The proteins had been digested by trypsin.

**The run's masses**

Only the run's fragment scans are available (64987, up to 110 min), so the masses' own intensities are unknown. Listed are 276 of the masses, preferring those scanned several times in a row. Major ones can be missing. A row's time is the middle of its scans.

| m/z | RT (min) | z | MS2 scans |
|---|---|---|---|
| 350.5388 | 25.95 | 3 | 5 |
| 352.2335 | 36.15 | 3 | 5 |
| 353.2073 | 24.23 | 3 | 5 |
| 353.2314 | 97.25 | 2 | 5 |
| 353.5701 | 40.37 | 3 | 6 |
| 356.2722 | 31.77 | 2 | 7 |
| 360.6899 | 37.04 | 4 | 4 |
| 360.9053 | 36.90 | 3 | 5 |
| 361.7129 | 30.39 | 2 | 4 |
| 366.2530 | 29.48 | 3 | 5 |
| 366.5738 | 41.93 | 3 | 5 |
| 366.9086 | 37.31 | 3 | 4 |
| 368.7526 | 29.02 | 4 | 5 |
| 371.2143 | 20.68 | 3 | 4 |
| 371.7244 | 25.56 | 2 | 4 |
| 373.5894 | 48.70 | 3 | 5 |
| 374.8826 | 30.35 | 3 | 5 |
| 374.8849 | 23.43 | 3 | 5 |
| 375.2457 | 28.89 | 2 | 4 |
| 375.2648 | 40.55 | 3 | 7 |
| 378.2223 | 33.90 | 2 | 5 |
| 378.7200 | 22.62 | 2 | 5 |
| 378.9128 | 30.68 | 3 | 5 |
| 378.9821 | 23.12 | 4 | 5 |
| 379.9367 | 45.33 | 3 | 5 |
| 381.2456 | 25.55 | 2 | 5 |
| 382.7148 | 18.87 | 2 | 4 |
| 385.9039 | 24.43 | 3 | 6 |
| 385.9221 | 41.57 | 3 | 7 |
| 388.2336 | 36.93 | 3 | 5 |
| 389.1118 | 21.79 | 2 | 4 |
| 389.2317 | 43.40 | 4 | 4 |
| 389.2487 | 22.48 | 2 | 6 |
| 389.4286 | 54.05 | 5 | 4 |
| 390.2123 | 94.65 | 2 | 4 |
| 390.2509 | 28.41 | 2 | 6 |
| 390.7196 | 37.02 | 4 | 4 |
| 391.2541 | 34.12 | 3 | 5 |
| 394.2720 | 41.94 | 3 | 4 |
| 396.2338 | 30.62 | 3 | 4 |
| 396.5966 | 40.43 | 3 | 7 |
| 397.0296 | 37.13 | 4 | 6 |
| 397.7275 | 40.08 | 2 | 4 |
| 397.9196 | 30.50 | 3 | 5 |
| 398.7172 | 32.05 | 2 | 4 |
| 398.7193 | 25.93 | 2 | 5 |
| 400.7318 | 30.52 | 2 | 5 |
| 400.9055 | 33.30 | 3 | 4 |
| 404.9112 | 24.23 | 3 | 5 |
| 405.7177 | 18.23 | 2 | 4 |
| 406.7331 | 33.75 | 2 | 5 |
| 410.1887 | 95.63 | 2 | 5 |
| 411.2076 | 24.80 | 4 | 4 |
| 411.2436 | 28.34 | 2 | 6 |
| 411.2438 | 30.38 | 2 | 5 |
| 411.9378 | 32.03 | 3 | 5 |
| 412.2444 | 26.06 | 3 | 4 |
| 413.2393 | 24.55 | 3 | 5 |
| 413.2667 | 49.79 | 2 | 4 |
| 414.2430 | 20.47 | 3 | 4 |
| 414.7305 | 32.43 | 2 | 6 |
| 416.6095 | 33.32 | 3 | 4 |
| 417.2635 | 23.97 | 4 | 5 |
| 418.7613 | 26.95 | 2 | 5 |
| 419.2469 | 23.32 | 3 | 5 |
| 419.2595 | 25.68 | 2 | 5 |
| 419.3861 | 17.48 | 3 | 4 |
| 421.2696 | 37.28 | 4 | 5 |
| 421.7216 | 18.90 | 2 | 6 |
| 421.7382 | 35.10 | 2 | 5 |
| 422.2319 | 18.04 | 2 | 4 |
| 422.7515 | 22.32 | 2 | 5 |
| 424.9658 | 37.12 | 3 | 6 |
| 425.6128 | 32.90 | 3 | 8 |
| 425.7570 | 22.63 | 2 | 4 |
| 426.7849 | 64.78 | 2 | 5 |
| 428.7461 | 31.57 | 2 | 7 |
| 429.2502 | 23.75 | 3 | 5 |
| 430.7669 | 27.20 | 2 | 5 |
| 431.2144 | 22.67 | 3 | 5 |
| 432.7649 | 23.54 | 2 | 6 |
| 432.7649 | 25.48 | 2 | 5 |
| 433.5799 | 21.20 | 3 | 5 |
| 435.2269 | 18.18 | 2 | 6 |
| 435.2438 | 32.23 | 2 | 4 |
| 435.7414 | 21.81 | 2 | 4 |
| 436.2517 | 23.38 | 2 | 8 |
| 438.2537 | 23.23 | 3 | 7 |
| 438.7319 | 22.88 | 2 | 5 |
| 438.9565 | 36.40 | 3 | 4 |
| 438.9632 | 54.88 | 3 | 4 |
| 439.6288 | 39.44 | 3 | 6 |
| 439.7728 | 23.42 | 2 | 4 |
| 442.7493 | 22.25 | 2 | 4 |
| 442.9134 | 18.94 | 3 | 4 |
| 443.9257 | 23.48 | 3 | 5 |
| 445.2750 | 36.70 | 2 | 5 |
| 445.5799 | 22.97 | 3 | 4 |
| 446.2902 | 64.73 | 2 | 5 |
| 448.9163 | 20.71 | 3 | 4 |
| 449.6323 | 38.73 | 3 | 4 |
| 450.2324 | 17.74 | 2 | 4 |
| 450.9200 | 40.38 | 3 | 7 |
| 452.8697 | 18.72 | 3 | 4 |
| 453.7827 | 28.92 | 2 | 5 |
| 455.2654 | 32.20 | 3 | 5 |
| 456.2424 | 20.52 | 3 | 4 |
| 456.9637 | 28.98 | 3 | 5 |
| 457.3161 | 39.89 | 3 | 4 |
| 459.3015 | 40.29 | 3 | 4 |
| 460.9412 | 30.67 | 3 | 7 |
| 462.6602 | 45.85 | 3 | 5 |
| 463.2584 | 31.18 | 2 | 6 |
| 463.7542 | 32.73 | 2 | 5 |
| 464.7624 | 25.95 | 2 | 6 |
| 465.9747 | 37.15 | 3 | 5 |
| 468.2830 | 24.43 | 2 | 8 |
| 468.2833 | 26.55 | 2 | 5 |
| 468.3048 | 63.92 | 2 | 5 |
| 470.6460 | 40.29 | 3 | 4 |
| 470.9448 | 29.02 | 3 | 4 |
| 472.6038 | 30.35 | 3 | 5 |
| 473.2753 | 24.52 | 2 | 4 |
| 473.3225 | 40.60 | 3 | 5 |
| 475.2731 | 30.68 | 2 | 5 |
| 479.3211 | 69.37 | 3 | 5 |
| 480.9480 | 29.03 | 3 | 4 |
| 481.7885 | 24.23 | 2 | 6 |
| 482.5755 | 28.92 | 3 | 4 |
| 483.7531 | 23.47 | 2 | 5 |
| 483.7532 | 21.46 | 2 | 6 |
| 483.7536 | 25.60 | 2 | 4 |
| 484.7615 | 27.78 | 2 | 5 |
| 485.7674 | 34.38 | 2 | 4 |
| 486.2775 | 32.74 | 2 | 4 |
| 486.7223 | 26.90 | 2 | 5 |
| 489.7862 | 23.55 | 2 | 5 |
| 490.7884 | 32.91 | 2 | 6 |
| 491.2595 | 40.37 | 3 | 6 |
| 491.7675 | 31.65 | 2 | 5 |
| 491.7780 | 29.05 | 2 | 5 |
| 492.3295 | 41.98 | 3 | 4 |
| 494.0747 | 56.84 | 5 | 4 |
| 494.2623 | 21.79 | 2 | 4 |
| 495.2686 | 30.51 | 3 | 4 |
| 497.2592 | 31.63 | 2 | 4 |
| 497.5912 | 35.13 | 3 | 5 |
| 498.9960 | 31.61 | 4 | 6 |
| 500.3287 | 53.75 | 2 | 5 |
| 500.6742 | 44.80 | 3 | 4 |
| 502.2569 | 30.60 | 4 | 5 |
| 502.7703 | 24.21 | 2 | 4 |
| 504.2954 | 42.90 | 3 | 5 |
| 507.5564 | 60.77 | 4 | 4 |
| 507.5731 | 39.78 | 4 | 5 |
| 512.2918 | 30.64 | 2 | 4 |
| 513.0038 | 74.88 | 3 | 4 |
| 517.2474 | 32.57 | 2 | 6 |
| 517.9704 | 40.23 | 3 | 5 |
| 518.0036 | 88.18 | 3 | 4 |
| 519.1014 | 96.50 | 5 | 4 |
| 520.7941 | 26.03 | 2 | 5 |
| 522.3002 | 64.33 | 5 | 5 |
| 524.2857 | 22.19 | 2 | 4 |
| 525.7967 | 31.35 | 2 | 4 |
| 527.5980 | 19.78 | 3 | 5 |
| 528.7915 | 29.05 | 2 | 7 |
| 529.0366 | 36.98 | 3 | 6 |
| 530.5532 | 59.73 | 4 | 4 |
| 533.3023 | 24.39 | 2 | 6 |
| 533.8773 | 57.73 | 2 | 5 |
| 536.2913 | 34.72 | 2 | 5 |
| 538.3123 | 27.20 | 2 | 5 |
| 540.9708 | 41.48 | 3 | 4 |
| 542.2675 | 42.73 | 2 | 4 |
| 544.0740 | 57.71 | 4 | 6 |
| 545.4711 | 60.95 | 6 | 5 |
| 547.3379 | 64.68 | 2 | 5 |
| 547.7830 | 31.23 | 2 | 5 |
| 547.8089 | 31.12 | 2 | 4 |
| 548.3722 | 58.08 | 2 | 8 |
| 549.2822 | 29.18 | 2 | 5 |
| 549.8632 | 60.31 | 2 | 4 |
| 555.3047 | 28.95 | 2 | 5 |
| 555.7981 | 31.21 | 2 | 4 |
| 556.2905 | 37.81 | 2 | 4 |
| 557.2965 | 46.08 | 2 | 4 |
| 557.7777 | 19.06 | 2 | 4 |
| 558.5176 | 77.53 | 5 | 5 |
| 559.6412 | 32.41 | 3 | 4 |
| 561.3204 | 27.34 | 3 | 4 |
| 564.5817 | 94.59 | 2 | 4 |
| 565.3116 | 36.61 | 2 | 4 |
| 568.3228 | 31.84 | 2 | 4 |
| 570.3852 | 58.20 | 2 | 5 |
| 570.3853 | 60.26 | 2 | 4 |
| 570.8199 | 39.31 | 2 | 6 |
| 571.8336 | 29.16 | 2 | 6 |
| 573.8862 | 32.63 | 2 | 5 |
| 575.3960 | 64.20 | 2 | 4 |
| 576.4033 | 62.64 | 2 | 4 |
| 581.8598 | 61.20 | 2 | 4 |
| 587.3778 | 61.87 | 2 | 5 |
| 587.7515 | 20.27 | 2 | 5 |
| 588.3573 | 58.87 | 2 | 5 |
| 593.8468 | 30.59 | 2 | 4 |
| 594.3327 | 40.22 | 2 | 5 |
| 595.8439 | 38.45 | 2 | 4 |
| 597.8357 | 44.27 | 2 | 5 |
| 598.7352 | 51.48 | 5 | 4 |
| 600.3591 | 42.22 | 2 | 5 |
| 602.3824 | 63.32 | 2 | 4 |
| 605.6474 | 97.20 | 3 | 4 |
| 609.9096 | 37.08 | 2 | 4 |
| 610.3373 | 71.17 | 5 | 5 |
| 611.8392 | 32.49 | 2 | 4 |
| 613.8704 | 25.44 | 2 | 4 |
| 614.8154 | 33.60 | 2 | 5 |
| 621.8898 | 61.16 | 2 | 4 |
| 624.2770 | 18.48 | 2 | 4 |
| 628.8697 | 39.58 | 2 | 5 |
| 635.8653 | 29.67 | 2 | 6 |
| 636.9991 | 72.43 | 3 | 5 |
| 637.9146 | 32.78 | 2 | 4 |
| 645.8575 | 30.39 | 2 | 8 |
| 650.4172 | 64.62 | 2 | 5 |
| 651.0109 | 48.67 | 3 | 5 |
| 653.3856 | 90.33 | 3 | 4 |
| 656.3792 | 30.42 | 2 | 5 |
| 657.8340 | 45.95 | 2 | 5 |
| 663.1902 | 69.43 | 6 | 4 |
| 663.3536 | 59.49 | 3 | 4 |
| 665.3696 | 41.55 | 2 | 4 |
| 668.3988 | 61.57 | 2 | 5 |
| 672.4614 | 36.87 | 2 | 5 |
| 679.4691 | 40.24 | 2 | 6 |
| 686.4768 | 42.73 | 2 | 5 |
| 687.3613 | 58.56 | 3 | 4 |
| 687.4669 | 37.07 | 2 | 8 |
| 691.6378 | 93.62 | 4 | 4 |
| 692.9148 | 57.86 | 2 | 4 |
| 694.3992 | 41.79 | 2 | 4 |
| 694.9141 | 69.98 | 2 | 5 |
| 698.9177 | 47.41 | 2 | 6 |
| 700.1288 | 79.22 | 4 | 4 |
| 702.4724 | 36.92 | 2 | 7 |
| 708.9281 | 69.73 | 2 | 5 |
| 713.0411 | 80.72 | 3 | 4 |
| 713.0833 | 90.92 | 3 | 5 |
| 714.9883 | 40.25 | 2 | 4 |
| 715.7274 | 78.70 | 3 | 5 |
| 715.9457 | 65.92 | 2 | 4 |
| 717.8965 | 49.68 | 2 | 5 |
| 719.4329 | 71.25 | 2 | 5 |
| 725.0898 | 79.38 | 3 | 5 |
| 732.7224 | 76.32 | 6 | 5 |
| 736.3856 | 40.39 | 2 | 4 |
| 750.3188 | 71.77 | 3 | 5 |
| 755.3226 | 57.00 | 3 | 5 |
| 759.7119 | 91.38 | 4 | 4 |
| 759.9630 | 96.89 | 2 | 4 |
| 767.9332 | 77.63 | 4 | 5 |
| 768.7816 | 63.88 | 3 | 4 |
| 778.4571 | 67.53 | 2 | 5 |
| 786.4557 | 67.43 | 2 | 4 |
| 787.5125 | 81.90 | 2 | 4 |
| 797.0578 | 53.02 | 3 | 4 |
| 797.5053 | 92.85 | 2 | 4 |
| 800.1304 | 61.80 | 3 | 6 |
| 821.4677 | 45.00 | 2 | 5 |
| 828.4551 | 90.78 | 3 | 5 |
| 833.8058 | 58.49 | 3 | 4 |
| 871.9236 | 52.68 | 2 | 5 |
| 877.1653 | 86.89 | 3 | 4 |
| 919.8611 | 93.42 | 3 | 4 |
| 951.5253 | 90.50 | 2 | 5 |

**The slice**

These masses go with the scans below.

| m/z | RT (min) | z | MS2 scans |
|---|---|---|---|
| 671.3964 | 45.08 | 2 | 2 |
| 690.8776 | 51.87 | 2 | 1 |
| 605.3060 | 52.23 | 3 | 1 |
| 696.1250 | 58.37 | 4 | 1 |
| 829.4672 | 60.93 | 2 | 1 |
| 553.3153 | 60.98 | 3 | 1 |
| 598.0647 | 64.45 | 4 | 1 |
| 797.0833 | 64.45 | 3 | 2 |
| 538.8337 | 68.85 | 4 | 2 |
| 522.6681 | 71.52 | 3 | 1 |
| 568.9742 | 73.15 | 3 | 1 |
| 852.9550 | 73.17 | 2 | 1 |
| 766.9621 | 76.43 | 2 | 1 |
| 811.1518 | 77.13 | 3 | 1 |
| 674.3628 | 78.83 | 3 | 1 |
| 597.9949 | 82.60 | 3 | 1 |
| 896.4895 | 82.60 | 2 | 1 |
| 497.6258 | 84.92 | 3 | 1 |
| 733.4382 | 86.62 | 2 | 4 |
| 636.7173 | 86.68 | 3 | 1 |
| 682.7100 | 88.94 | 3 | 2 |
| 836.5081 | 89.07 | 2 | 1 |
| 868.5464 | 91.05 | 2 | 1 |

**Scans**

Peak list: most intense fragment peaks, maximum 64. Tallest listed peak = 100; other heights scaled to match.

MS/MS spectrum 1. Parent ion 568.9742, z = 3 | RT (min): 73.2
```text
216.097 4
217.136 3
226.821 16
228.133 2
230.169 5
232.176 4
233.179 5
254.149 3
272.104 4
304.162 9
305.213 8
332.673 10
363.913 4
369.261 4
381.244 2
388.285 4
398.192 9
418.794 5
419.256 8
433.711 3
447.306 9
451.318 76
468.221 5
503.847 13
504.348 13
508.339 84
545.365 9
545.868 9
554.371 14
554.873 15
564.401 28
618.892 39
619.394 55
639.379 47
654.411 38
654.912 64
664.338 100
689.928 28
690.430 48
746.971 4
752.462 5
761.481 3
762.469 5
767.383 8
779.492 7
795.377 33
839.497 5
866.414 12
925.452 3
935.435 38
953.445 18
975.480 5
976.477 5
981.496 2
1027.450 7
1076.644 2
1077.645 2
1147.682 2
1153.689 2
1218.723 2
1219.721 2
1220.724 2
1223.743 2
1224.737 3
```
Assigned peaks:
tag ion	305.21
b1	419.26
y1	451.32
y2	508.34
y3	639.38
b4	664.34
y4	752.46
a5	767.38
b5	795.38
y5	839.50
b6	866.41
a7	925.45
b7-H2O	935.44
b7	953.45
Assignment: (+304.21)-NMGGMASLMGK(+304.21)
Estimated confidence: very high

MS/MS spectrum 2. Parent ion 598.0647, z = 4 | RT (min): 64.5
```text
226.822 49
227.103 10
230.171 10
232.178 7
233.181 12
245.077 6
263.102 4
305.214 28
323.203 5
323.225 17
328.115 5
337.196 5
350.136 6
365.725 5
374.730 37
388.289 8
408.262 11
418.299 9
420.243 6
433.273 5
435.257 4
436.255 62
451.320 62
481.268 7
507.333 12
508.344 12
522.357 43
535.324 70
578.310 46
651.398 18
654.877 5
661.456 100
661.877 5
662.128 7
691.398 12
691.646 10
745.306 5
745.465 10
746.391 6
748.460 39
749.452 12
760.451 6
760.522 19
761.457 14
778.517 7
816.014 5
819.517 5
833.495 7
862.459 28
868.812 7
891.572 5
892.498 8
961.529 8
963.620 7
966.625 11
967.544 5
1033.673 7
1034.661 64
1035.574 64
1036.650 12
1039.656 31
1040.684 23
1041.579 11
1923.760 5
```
Assigned peaks:
tag ion	305.21
SFD internal	350.14
y4-H2O^2+	365.73
y4^2+	374.73
b1	420.24
y1	451.32
y2	522.36
b3	578.31
y3	651.40
b4	691.40
y4	748.46
b6	862.46
b7	961.53
Assignment: (+304.21)-DGTIGNVSFDETTPEAK(+304.21)
Estimated confidence: very high

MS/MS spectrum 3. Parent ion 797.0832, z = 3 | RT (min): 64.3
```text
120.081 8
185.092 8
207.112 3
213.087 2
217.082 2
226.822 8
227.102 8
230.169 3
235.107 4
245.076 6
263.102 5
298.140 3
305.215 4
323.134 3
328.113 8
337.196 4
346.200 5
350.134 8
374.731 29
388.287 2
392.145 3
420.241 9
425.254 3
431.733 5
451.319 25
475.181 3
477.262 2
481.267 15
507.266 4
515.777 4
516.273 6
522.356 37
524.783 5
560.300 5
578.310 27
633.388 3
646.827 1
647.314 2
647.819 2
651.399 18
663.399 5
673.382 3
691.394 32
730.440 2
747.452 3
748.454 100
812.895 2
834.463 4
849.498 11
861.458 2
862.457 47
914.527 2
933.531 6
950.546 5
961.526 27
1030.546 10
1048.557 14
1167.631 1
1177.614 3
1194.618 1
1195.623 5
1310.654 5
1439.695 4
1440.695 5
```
The same neutral mass as scan 2, at another charge and at about the same time. The peaks in common include scan 2's b4, b6, b7, y1, y2, y3, y4 and y4^2+.
Assigned peaks:
immonium F	120.08
SF-CO internal	207.11
DE-CO internal	217.08
PE internal	227.10
SF internal	235.11
DE internal	245.08
FD internal	263.10
PEA internal	298.14
tag ion	305.22
SFD internal	350.13
y4^2+	374.73
FDE internal	392.15
b1	420.24
y5^2+	425.25
y1	451.32
b2	477.26
y2	522.36
b3-H2O	560.30
b3	578.31
y3-H2O	633.39
y3	651.40
a4	663.40
b4-H2O	673.38
b4	691.39
y4-H2O	730.44
y4	748.45
a6	834.46
y5	849.50
b6	862.46
a7	933.53
y6	950.55
b7	961.53
b8-H2O	1030.55
b8	1048.56
a9	1167.63
b9-H2O	1177.61
y8	1194.62
b9	1195.62
b10	1310.65
b11	1439.70
b11 isotope	1440.70
Assignment: (+304.21)-DGTIGNVSFDETTPEAK(+304.21)
Estimated confidence: very high

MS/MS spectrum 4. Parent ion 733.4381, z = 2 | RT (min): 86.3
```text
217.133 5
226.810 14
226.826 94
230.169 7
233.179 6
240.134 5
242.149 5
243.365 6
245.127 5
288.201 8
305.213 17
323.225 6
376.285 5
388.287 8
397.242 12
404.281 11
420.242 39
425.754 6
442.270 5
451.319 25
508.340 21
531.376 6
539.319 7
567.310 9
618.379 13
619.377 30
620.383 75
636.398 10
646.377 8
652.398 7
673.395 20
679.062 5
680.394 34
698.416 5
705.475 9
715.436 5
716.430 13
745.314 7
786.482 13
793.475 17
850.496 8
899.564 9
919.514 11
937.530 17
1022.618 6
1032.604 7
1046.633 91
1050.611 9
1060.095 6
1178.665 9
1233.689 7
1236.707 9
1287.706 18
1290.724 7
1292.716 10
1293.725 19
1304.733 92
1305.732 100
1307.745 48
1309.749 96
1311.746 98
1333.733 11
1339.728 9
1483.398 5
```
Assigned peaks:
y2	288.20
tag ion	305.21
b1	420.24
a2	539.32
b2	567.31
a3	652.40
y6	673.40
b3	680.39
y7	786.48
b4	793.48
b5	850.50
y8	899.56
b6-H2O	919.51
b6	937.53
a7	1022.62
b7-H2O	1032.60
y9	1046.63
b7	1050.61
b8	1178.67
Assignment: (+304.21)-DFLLGSLQLR
Estimated confidence: very high

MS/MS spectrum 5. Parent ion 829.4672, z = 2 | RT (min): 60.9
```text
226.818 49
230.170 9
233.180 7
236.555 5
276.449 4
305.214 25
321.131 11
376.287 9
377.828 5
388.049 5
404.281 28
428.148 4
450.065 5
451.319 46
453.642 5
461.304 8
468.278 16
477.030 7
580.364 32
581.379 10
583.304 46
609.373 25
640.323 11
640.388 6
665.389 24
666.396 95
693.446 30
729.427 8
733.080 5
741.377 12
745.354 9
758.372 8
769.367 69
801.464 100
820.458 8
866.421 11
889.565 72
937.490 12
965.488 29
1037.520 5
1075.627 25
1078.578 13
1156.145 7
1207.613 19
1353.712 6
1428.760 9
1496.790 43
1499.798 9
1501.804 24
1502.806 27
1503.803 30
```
Assigned peaks:
tag ion	305.21
y1	451.32
b1	468.28
y2	580.36
b2	583.30
b3	640.32
y3	693.45
a4	741.38
b4	769.37
prec-H2O^2+	820.46
b5	866.42
y5	889.57
a6	937.49
b6	965.49
y7	1075.63
b7	1078.58
b8	1207.61
Assignment: (+304.21)-YDGEPVLEK(+304.21)
Estimated confidence: very high

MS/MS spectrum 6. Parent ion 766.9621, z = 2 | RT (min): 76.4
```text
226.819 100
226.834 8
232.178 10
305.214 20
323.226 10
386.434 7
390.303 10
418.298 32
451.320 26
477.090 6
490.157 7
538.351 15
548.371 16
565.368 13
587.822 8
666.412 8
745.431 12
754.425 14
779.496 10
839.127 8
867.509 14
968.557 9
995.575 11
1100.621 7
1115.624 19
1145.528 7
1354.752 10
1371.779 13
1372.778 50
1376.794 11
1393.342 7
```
Assigned peaks:
tag ion	305.21
a1	390.30
b1	418.30
y1	451.32
y2	538.35
b2	565.37
b3	666.41
y4	754.43
b4	779.50
y5	867.51
y6	968.56
b6	995.58
y7	1115.62
Assignment: (+304.21)-LFTLSESK(+304.21)
Estimated confidence: very high

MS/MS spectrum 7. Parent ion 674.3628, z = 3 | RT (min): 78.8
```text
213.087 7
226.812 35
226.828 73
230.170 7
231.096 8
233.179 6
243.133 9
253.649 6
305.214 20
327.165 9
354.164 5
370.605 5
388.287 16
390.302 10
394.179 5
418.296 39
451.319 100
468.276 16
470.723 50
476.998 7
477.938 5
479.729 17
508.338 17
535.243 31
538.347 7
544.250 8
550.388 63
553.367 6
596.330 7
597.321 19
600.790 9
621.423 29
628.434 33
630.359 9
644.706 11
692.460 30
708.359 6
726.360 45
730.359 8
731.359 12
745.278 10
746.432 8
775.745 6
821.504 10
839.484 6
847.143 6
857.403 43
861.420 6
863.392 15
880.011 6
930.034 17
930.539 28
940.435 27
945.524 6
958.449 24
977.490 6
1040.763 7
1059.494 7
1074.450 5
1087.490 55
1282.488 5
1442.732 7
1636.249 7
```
Assigned peaks:
TE-H2O internal	213.09
TE internal	231.10
EL internal	243.13
tag ion	305.21
y1	451.32
b1	468.28
y2	550.39
b2	597.32
y3	621.42
y4	692.46
b3-H2O	708.36
b3	726.36
y5	821.50
b4	857.40
b5-H2O	940.44
b5	958.45
a6	1059.49
b6	1087.49
Assignment: (+304.21)-YEEMTELEAAVK(+304.21)
Estimated confidence: very high

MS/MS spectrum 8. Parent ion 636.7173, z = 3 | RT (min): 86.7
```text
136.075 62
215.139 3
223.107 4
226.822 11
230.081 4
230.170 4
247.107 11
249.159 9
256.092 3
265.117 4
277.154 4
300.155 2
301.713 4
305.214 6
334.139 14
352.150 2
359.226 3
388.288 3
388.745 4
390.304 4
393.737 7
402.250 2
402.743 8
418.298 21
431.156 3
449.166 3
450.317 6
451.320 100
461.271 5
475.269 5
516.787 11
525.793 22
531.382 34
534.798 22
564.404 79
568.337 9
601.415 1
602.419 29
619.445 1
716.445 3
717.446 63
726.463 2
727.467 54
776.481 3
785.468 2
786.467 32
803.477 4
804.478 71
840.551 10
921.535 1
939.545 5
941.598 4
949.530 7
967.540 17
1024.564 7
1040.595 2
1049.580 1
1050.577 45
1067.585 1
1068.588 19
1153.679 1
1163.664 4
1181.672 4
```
Assigned peaks:
immonium Y	136.08
TL internal	215.14
YT-H2O internal	247.11
LY-CO internal	249.16
YT internal	265.12
LY internal	277.15
LAD internal	300.16
tag ion	305.21
SYT-H2O internal	334.14
SYT internal	352.15
a1	390.30
b1	418.30
y1	451.32
b2	531.38
y2	564.40
b3	602.42
b4	717.45
y3	727.47
a5	776.48
b5-H2O	786.47
b5	804.48
y4	840.55
a6	939.55
y5	941.60
b6-H2O	949.53
b6	967.54
a7	1040.60
b7-H2O	1050.58
b7	1068.59
a8	1153.68
b8-H2O	1163.66
b8	1181.67
Assignment: (+304.21)-LLADSYTLYLK(+304.21)
Estimated confidence: very high

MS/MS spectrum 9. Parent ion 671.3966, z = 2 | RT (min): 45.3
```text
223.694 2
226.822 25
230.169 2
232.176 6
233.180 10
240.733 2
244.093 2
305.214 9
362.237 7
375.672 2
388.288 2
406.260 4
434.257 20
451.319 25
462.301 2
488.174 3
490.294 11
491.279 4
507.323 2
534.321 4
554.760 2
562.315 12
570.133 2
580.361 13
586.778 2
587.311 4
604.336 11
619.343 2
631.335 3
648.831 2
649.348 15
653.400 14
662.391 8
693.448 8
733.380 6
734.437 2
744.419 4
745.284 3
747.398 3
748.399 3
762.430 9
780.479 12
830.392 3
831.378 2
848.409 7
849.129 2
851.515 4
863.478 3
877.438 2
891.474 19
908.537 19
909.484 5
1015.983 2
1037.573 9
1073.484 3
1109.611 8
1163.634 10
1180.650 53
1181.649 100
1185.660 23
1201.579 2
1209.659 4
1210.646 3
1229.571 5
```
Assigned peaks:
tag ion	305.21
a1	406.26
b1	434.26
y1	451.32
b2	491.28
a3	534.32
b3	562.32
y2	580.36
b4-H2O	631.34
b4	649.35
prec-H2O^2+	662.39
y3	693.45
a5	734.44
b5-H2O	744.42
b5	762.43
y4	780.48
y5	851.52
a6	863.48
b6	891.47
y6	908.54
Assignment: (+304.21)-EGASLEK(+304.21)
Estimated confidence: very high

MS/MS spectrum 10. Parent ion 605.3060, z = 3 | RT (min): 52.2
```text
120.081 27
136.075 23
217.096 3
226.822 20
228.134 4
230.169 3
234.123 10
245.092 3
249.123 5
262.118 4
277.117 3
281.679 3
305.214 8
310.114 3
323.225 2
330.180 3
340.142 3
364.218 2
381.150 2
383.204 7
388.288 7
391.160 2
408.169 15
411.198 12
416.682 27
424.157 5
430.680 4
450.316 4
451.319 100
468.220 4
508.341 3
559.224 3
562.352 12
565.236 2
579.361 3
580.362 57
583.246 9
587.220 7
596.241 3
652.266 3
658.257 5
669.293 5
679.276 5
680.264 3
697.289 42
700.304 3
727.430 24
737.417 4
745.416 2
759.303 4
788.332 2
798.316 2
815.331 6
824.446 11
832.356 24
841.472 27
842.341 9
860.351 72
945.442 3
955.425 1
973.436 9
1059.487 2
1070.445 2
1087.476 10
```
Assigned peaks:
immonium F	120.08
immonium Y	136.08
IN internal	228.13
NF-CO internal	234.12
FE-CO internal	249.12
NF internal	262.12
FE internal	277.12
y2-H2O^2+	281.68
tag ion	305.21
HGD internal	310.11
b7-H2O^2+	340.14
y3^2+	364.22
AHGD internal	381.15
a4	383.20
NFE internal	391.16
b4	411.20
HGDN internal	424.16
b8^2+	430.68
y1	451.32
b5	468.22
y2-H2O	562.35
b6-H2O	565.24
y2	580.36
b6	583.25
a7	669.29
b7-H2O	679.28
b7-NH3	680.26
b7	697.29
y3	727.43
y4-NH3	824.45
a8	832.36
y4	841.47
b8-H2O	842.34
b8	860.35
a9	945.44
b9-H2O	955.43
b9	973.44
a10	1059.49
b10-NH3	1070.45
b10	1087.48
Assignment: TTAHGDNYINFEK(+304.21)
Estimated confidence: very high

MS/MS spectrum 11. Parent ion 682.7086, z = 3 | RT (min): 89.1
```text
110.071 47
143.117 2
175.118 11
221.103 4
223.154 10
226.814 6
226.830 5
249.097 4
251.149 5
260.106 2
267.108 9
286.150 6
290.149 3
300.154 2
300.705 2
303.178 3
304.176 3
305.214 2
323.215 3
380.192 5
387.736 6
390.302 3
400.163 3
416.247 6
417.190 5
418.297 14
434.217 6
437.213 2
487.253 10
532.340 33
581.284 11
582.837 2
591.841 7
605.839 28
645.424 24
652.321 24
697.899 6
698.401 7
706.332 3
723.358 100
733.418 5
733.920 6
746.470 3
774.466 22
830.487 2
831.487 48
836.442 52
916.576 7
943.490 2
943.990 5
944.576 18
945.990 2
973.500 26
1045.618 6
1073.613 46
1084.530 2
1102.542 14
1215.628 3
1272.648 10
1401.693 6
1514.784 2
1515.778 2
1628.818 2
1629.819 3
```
Assigned peaks:
immonium H	110.07
y1	175.12
HI-CO internal	223.15
EH-H2O internal	249.10
HI internal	251.15
MQ internal	260.11
EH internal	267.11
y2-NH3	286.15
AAF internal	290.15
LEG internal	300.15
y2	303.18
tag ion	305.21
LEH internal	380.19
a1	390.30
y3-NH3	417.19
b1	418.30
y3	434.22
GLEH internal	437.21
y8^2+	487.25
b2	532.34
y4	581.28
b8^2+	605.84
b3	645.42
y5	652.32
b10^2+	697.90
b10^2+ isotope	698.40
y6-NH3	706.33
y6	723.36
b11^2+	733.42
b11^2+ isotope	733.92
a4	746.47
b4	774.47
b5	831.49
y7	836.44
a6	916.58
b6	944.58
y8	973.50
a7	1045.62
b7	1073.61
y9-H2O	1084.53
y9	1102.54
y10	1215.63
y11	1272.65
y12	1401.69
y13	1514.78
y13 isotope	1515.78
y14	1628.82
y14 isotope	1629.82
Assignment: (+304.21)-LNLEGLEHIAAFMQR
Estimated confidence: very high

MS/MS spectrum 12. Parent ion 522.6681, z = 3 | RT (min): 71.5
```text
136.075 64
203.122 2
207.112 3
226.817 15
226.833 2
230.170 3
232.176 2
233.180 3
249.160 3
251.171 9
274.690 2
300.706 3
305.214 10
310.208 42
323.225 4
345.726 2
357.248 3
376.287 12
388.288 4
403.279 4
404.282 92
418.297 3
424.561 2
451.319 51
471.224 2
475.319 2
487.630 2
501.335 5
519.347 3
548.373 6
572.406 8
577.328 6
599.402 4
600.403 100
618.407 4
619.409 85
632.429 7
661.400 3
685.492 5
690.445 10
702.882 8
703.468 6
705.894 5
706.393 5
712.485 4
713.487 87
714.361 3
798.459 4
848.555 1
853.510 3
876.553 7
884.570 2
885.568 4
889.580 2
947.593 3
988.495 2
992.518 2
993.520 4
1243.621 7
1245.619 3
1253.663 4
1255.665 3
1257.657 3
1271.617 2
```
Assigned peaks:
immonium Y	136.08
tag ion	305.21
y3^2+	310.21
y4^2+	345.73
a1	376.29
b1	404.28
y1	451.32
b2	501.34
a3	572.41
b3	600.40
y3	619.41
a4	685.49
y4	690.45
b4	713.49
a5	848.56
y5	853.51
b5	876.55
b6	947.59
Assignment: (+304.21)-VPVIYAPAK(+304.21)
Estimated confidence: very high

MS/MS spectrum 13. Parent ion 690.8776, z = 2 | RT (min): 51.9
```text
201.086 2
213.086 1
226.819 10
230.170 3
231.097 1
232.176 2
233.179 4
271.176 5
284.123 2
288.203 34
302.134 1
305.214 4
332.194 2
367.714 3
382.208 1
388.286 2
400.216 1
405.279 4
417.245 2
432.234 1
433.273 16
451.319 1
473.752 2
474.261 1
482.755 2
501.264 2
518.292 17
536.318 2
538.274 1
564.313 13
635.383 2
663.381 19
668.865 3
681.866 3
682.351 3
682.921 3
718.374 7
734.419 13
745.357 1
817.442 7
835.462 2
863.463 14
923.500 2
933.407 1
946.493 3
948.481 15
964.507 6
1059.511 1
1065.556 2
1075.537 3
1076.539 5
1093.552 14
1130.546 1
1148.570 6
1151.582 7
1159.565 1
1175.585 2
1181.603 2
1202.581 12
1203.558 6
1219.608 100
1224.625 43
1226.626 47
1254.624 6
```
Assigned peaks:
AE internal	201.09
ET-H2O internal	213.09
ET internal	231.10
y2-NH3	271.18
AET-H2O internal	284.12
y2	288.20
AET internal	302.13
tag ion	305.21
y3-NH3	400.22
a1	405.28
y3	417.25
b1	433.27
y4-NH3	501.26
y4	518.29
a2	536.32
b2	564.31
a3	635.38
b3	663.38
prec-H2O^2+	681.87
y6	718.37
b4	734.42
y7	817.44
a5	835.46
b5	863.46
b6-H2O	946.49
y8	948.48
b6	964.51
a7	1065.56
b7-H2O	1075.54
b7	1093.55
Assignment: (+304.21)-QMVAETELR
Estimated confidence: very high

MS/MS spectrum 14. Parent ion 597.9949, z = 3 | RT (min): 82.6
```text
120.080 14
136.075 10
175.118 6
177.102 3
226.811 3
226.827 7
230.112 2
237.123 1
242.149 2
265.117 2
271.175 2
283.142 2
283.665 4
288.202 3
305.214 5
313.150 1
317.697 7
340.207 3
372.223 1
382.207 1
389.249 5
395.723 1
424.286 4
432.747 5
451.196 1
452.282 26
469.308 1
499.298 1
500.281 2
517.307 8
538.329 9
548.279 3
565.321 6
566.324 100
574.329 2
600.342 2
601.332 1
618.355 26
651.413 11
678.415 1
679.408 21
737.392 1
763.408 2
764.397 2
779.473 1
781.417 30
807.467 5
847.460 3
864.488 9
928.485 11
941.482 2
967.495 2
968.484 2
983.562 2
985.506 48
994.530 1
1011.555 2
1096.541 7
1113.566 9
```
Assigned peaks:
immonium F	120.08
immonium Y	136.08
y1	175.12
TQ internal	230.11
YT-CO internal	237.12
IQ internal	242.15
YT internal	265.12
y2-NH3	271.18
y2	288.20
tag ion	305.21
y3-NH3	372.22
y6-H2O^2+	382.21
y3	389.25
a1	424.29
b1	452.28
y4-H2O	499.30
y4-NH3	500.28
y4	517.31
a2	538.33
y9-H2O^2+	548.28
b2	566.32
y5-H2O	600.34
y5-NH3	601.33
y5	618.36
a3	651.41
b3	679.41
y6-H2O	763.41
y6-NH3	764.40
a4	779.47
y6	781.42
b4	807.47
b5-NH3	847.46
b5	864.49
y7	928.49
y8-H2O	967.50
y8-NH3	968.48
a6	983.56
y8	985.51
b6-NH3	994.53
b6	1011.56
y9-NH3	1096.54
y9	1113.57
Assignment: (+304.21)-FNIQGFYTQTLR
Estimated confidence: very high

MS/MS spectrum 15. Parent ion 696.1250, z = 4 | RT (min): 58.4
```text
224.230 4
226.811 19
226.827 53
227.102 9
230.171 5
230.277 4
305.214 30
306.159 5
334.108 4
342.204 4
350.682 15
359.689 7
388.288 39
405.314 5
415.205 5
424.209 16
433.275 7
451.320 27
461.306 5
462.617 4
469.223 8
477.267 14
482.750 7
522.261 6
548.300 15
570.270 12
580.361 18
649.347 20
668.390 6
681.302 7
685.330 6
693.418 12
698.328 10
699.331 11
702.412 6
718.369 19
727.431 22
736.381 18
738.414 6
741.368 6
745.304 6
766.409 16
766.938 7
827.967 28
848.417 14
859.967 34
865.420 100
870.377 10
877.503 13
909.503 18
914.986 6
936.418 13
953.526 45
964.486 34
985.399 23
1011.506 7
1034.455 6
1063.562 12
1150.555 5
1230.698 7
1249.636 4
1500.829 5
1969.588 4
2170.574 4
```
Assigned peaks:
PE internal	227.10
tag ion	305.21
GEM(+15.99) internal	334.11
b1	433.28
y1	451.32
y6^3+	462.62
y5^2+	477.27
b2	548.30
y2	580.36
b3	649.35
y6^2+	693.42
b4-H2O	718.37
y3	727.43
b4	736.38
GEM(+15.99)K(+304.21) internal	766.41
y7^2+	766.94
y9-CH4SO^2+	827.97
y9^2+	859.97
b5	865.42
y10-CH4SO^2+	877.50
y10^2+	909.50
b11^2+	914.99
y5	953.53
b6	964.49
b7	1063.56
b9	1249.64
Assignment: (+304.21)-QDTSEVVGEM(+15.99)K(+304.21)PEFEK(+304.21)
Estimated confidence: very high

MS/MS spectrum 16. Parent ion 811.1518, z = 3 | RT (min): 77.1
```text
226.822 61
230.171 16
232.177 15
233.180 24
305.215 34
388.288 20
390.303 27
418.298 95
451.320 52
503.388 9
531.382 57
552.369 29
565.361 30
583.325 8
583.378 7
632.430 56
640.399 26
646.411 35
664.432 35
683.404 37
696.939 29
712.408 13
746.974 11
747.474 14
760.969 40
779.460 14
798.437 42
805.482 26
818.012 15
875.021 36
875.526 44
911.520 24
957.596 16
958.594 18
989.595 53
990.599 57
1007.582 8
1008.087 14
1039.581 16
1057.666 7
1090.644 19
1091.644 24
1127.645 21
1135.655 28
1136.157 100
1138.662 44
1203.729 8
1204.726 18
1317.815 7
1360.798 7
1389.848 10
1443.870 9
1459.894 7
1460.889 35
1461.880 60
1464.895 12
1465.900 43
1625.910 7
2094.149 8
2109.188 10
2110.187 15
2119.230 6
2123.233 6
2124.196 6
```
Assigned peaks:
tag ion	305.22
a1	390.30
b1	418.30
y1	451.32
a2	503.39
b2	531.38
y2	552.37
b5^2+	583.38
b6^2+	640.40
b3	646.41
y3	683.40
b7^2+	696.94
K(+304.21)SNL internal	747.47
b8^2+	760.97
y4	798.44
prec-NH3^3+	805.48
b10^2+	875.02
b10^2+ isotope	875.53
y5	911.52
y12^2+	1007.58
y12^2+ isotope	1008.09
y6	1039.58
Assignment: (+304.21)-LLDK(+304.21)SNLQLDMTK(+304.21)
Estimated confidence: very high
Probably mixed in: (+304.21)-LLTPIDVNK(+304.21)/2 at m/z 811.01, with y2 565.36, b3 632.43, y3 664.43, y4 779.46, b6 957.60, y6 989.60, y7 1090.64, y8 1203.73

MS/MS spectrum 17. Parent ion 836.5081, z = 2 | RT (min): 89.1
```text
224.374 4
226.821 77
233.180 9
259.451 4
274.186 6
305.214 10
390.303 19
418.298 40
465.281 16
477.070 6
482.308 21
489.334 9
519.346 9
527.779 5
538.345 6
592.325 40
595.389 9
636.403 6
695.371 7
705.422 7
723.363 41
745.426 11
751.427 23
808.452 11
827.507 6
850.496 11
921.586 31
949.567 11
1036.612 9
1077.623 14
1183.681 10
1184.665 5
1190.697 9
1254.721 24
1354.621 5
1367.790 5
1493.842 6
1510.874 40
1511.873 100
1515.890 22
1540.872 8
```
Assigned peaks:
tag ion	305.21
a1	390.30
b1	418.30
y4-NH3	465.28
y4	482.31
b2	489.33
y5	595.39
b3	636.40
b4	751.43
prec-H2O^2+	827.51
b5	850.50
y8	921.59
b6	949.57
y9	1036.61
b7	1077.62
y10	1183.68
b8	1190.70
y11	1254.72
b10-NH3	1367.79
Assignment: (+304.21)-LAFDVVQLPPLR
Estimated confidence: very high

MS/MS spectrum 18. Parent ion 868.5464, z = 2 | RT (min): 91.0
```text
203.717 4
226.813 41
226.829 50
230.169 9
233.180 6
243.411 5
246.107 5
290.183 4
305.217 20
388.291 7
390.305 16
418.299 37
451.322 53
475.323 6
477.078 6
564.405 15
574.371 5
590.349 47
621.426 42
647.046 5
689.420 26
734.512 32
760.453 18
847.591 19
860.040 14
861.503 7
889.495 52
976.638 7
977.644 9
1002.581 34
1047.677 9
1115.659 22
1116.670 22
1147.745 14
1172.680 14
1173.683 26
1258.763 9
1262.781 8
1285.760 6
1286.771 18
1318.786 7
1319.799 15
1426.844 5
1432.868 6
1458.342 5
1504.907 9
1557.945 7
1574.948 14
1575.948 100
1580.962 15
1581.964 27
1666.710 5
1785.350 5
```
Assigned peaks:
tag ion	305.22
a1	390.31
b1	418.30
y1	451.32
b2	475.32
y2	564.41
b3	590.35
y3	621.43
b4	689.42
y4	734.51
b5	760.45
y5	847.59
prec-NH3^2+	860.04
a6	861.50
b6	889.50
y6	976.64
b7	1002.58
y7	1047.68
b8	1115.66
b8 isotope	1116.67
b9	1172.68
b10	1285.76
y10	1318.79
Assignment: (+304.21)-IGDVAEILGIK(+304.21)
Estimated confidence: very high

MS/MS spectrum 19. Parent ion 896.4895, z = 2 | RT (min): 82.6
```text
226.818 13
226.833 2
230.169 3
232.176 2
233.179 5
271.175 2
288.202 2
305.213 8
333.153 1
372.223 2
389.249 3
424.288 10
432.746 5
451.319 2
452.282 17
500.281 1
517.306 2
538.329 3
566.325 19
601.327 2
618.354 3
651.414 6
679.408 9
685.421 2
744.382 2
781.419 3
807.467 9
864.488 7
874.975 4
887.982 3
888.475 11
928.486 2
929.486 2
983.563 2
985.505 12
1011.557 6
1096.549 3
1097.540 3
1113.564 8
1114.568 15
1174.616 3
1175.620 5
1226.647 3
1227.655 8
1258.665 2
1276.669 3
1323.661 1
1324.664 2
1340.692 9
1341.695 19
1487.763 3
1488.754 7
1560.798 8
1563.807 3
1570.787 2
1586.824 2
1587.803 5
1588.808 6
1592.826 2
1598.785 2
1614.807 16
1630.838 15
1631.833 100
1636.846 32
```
Same neutral mass as scan 14, in a different charge state and at about the same time. Shared peaks include scan 14's y2, y3, y4, y5, y6, y7, y8 and y9.
Assigned peaks:
y2-NH3	271.18
y2	288.20
tag ion	305.21
QGF internal	333.15
y3-NH3	372.22
y3	389.25
a1	424.29
b1	452.28
y4-NH3	500.28
y4	517.31
a2	538.33
b2	566.33
y5-NH3	601.33
y5	618.35
a3	651.41
b3	679.41
y6	781.42
b4	807.47
b5	864.49
y7	928.49
y7 isotope	929.49
a6	983.56
y8	985.51
b6	1011.56
y9-NH3	1096.55
y9	1113.56
b7	1174.62
y10	1226.65
y11-NH3	1323.66
y11	1340.69
Assignment: (+304.21)-FNIQGFYTQTLR
Estimated confidence: very high

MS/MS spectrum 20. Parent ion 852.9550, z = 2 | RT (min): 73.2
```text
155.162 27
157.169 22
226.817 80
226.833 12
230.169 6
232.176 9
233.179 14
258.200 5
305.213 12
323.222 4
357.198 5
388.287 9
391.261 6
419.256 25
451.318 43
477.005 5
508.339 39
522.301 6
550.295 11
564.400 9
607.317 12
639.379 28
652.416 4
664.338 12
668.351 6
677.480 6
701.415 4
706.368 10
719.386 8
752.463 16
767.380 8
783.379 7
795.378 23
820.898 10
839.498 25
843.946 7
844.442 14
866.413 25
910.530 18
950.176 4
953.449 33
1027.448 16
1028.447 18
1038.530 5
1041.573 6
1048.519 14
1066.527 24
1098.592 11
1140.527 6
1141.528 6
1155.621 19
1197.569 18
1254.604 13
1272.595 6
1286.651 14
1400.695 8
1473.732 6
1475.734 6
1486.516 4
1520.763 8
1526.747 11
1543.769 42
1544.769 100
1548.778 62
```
The same neutral mass as scan 1, at another charge and at about the same time. Shared peaks include that scan's b5, b6, b7, y1, y2, y3, y4 and y5.
Assigned peaks:
tag ion	305.21
a1	391.26
b1	419.26
y1	451.32
y2	508.34
a2	522.30
b2	550.30
b3	607.32
y3	639.38
b4	664.34
y4	752.46
a5	767.38
b5	795.38
y5	839.50
prec-H2O^2+	843.95
prec-NH3^2+	844.44
b6	866.41
y6	910.53
b7	953.45
a8	1038.53
y7	1041.57
b8-H2O	1048.52
b8	1066.53
y8	1098.59
y9	1155.62
b9	1197.57
y10	1286.65
Assignment: (+304.21)-NMGGMASLMGK(+304.21)
Estimated confidence: very high

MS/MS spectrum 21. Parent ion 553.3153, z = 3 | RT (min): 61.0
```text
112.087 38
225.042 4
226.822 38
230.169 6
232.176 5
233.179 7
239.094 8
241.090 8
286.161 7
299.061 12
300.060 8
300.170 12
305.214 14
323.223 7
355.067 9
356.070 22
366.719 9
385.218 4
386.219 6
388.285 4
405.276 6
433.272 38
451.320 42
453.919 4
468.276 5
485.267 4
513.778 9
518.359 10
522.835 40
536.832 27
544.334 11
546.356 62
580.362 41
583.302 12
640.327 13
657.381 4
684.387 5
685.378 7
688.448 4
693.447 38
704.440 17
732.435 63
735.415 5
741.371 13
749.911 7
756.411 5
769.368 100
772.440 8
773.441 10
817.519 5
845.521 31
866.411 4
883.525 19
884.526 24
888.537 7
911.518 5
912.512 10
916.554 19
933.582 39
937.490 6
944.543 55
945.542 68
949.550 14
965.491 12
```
Same neutral mass as scan 5, at another charge and at about the same time. Recurring here: that scan's b2, b3, b4, b5, b6, y1, y2 and y3.
Assigned peaks:
tag ion	305.21
y1	451.32
b1	468.28
y2	580.36
b2	583.30
b3	640.33
y3	693.45
a4	741.37
b4	769.37
b5	866.41
a6	937.49
b6	965.49
Assignment: (+304.21)-YDGEPVLEK(+304.21)
Estimated confidence: very high

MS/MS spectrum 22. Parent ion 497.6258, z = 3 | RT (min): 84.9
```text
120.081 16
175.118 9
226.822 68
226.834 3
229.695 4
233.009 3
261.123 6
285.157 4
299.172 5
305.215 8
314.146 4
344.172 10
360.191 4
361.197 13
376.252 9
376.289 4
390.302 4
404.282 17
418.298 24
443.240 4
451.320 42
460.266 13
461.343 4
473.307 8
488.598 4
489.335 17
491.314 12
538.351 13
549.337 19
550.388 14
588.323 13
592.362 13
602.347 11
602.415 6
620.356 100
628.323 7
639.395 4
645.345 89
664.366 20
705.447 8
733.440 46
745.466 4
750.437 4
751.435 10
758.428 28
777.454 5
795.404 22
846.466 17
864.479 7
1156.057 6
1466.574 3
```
Assigned peaks:
y1	175.12
GQV internal	285.16
IGQ internal	299.17
tag ion	305.22
y2-NH3	344.17
y2	361.20
a1	376.29
b1	404.28
y3-NH3	443.24
y3	460.27
b2-H2O	473.31
b2	491.31
y4	588.32
a3	592.36
b3-H2O	602.35
b3	620.36
y5-NH3	628.32
y5	645.35
a4	705.45
b4	733.44
y6	758.43
Assignment: (+304.21)-VSEIIGQVWR
Estimated confidence: very high

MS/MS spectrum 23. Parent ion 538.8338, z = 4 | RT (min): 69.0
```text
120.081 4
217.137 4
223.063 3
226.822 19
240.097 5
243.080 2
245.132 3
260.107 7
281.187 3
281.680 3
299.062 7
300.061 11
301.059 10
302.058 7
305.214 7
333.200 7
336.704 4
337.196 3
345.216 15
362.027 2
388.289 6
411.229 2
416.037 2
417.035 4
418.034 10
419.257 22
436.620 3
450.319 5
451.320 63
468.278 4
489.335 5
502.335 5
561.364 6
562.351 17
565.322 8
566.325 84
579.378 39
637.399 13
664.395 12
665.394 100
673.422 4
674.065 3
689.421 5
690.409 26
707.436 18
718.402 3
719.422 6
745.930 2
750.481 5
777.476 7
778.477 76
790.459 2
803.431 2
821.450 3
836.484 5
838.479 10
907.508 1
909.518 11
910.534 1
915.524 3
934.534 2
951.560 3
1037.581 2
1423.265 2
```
Assigned peaks: no ion series assigned
Assignment: unidentified
Seems to contain ions of: (+304.21)-NFVLMQQK(+304.21)/3 at m/z 539.32, with y1 451.32, b2 566.33, y2 579.38, b3 665.39, y3 707.44, b4 778.48, y4 838.48, b5 909.52, y5 951.56, b6 1037.58

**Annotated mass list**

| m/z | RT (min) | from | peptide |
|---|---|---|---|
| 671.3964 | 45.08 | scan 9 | (+304.21)-EGASLEK(+304.21) |
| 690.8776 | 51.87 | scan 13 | (+304.21)-QMVAETELR |
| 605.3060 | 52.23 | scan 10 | TTAHGDNYINFEK(+304.21) |
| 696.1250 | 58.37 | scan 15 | (+304.21)-QDTSEVVGEM(+15.99)K(+304.21)PEFEK(+304.21) |
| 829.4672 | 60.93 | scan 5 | (+304.21)-YDGEPVLEK(+304.21) |
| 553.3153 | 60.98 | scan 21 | (+304.21)-YDGEPVLEK(+304.21) |
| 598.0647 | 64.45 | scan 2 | (+304.21)-DGTIGNVSFDETTPEAK(+304.21) |
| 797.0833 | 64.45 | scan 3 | (+304.21)-DGTIGNVSFDETTPEAK(+304.21) |
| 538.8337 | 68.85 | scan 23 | no label |
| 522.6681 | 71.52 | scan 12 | (+304.21)-VPVIYAPAK(+304.21) |
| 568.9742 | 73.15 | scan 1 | (+304.21)-NMGGMASLMGK(+304.21) |
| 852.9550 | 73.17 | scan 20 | (+304.21)-NMGGMASLMGK(+304.21) |
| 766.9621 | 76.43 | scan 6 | (+304.21)-LFTLSESK(+304.21) |
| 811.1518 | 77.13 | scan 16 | (+304.21)-LLDK(+304.21)SNLQLDMTK(+304.21) |
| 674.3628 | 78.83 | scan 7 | (+304.21)-YEEMTELEAAVK(+304.21) |
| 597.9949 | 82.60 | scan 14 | (+304.21)-FNIQGFYTQTLR |
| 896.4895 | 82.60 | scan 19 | (+304.21)-FNIQGFYTQTLR |
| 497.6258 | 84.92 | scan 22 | (+304.21)-VSEIIGQVWR |
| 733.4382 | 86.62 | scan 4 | (+304.21)-DFLLGSLQLR |
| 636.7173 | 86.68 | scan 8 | (+304.21)-LLADSYTLYLK(+304.21) |
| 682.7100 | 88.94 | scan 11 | (+304.21)-LNLEGLEHIAAFMQR |
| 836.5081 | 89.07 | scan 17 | (+304.21)-LAFDVVQLPPLR |
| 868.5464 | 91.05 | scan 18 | (+304.21)-IGDVAEILGIK(+304.21) |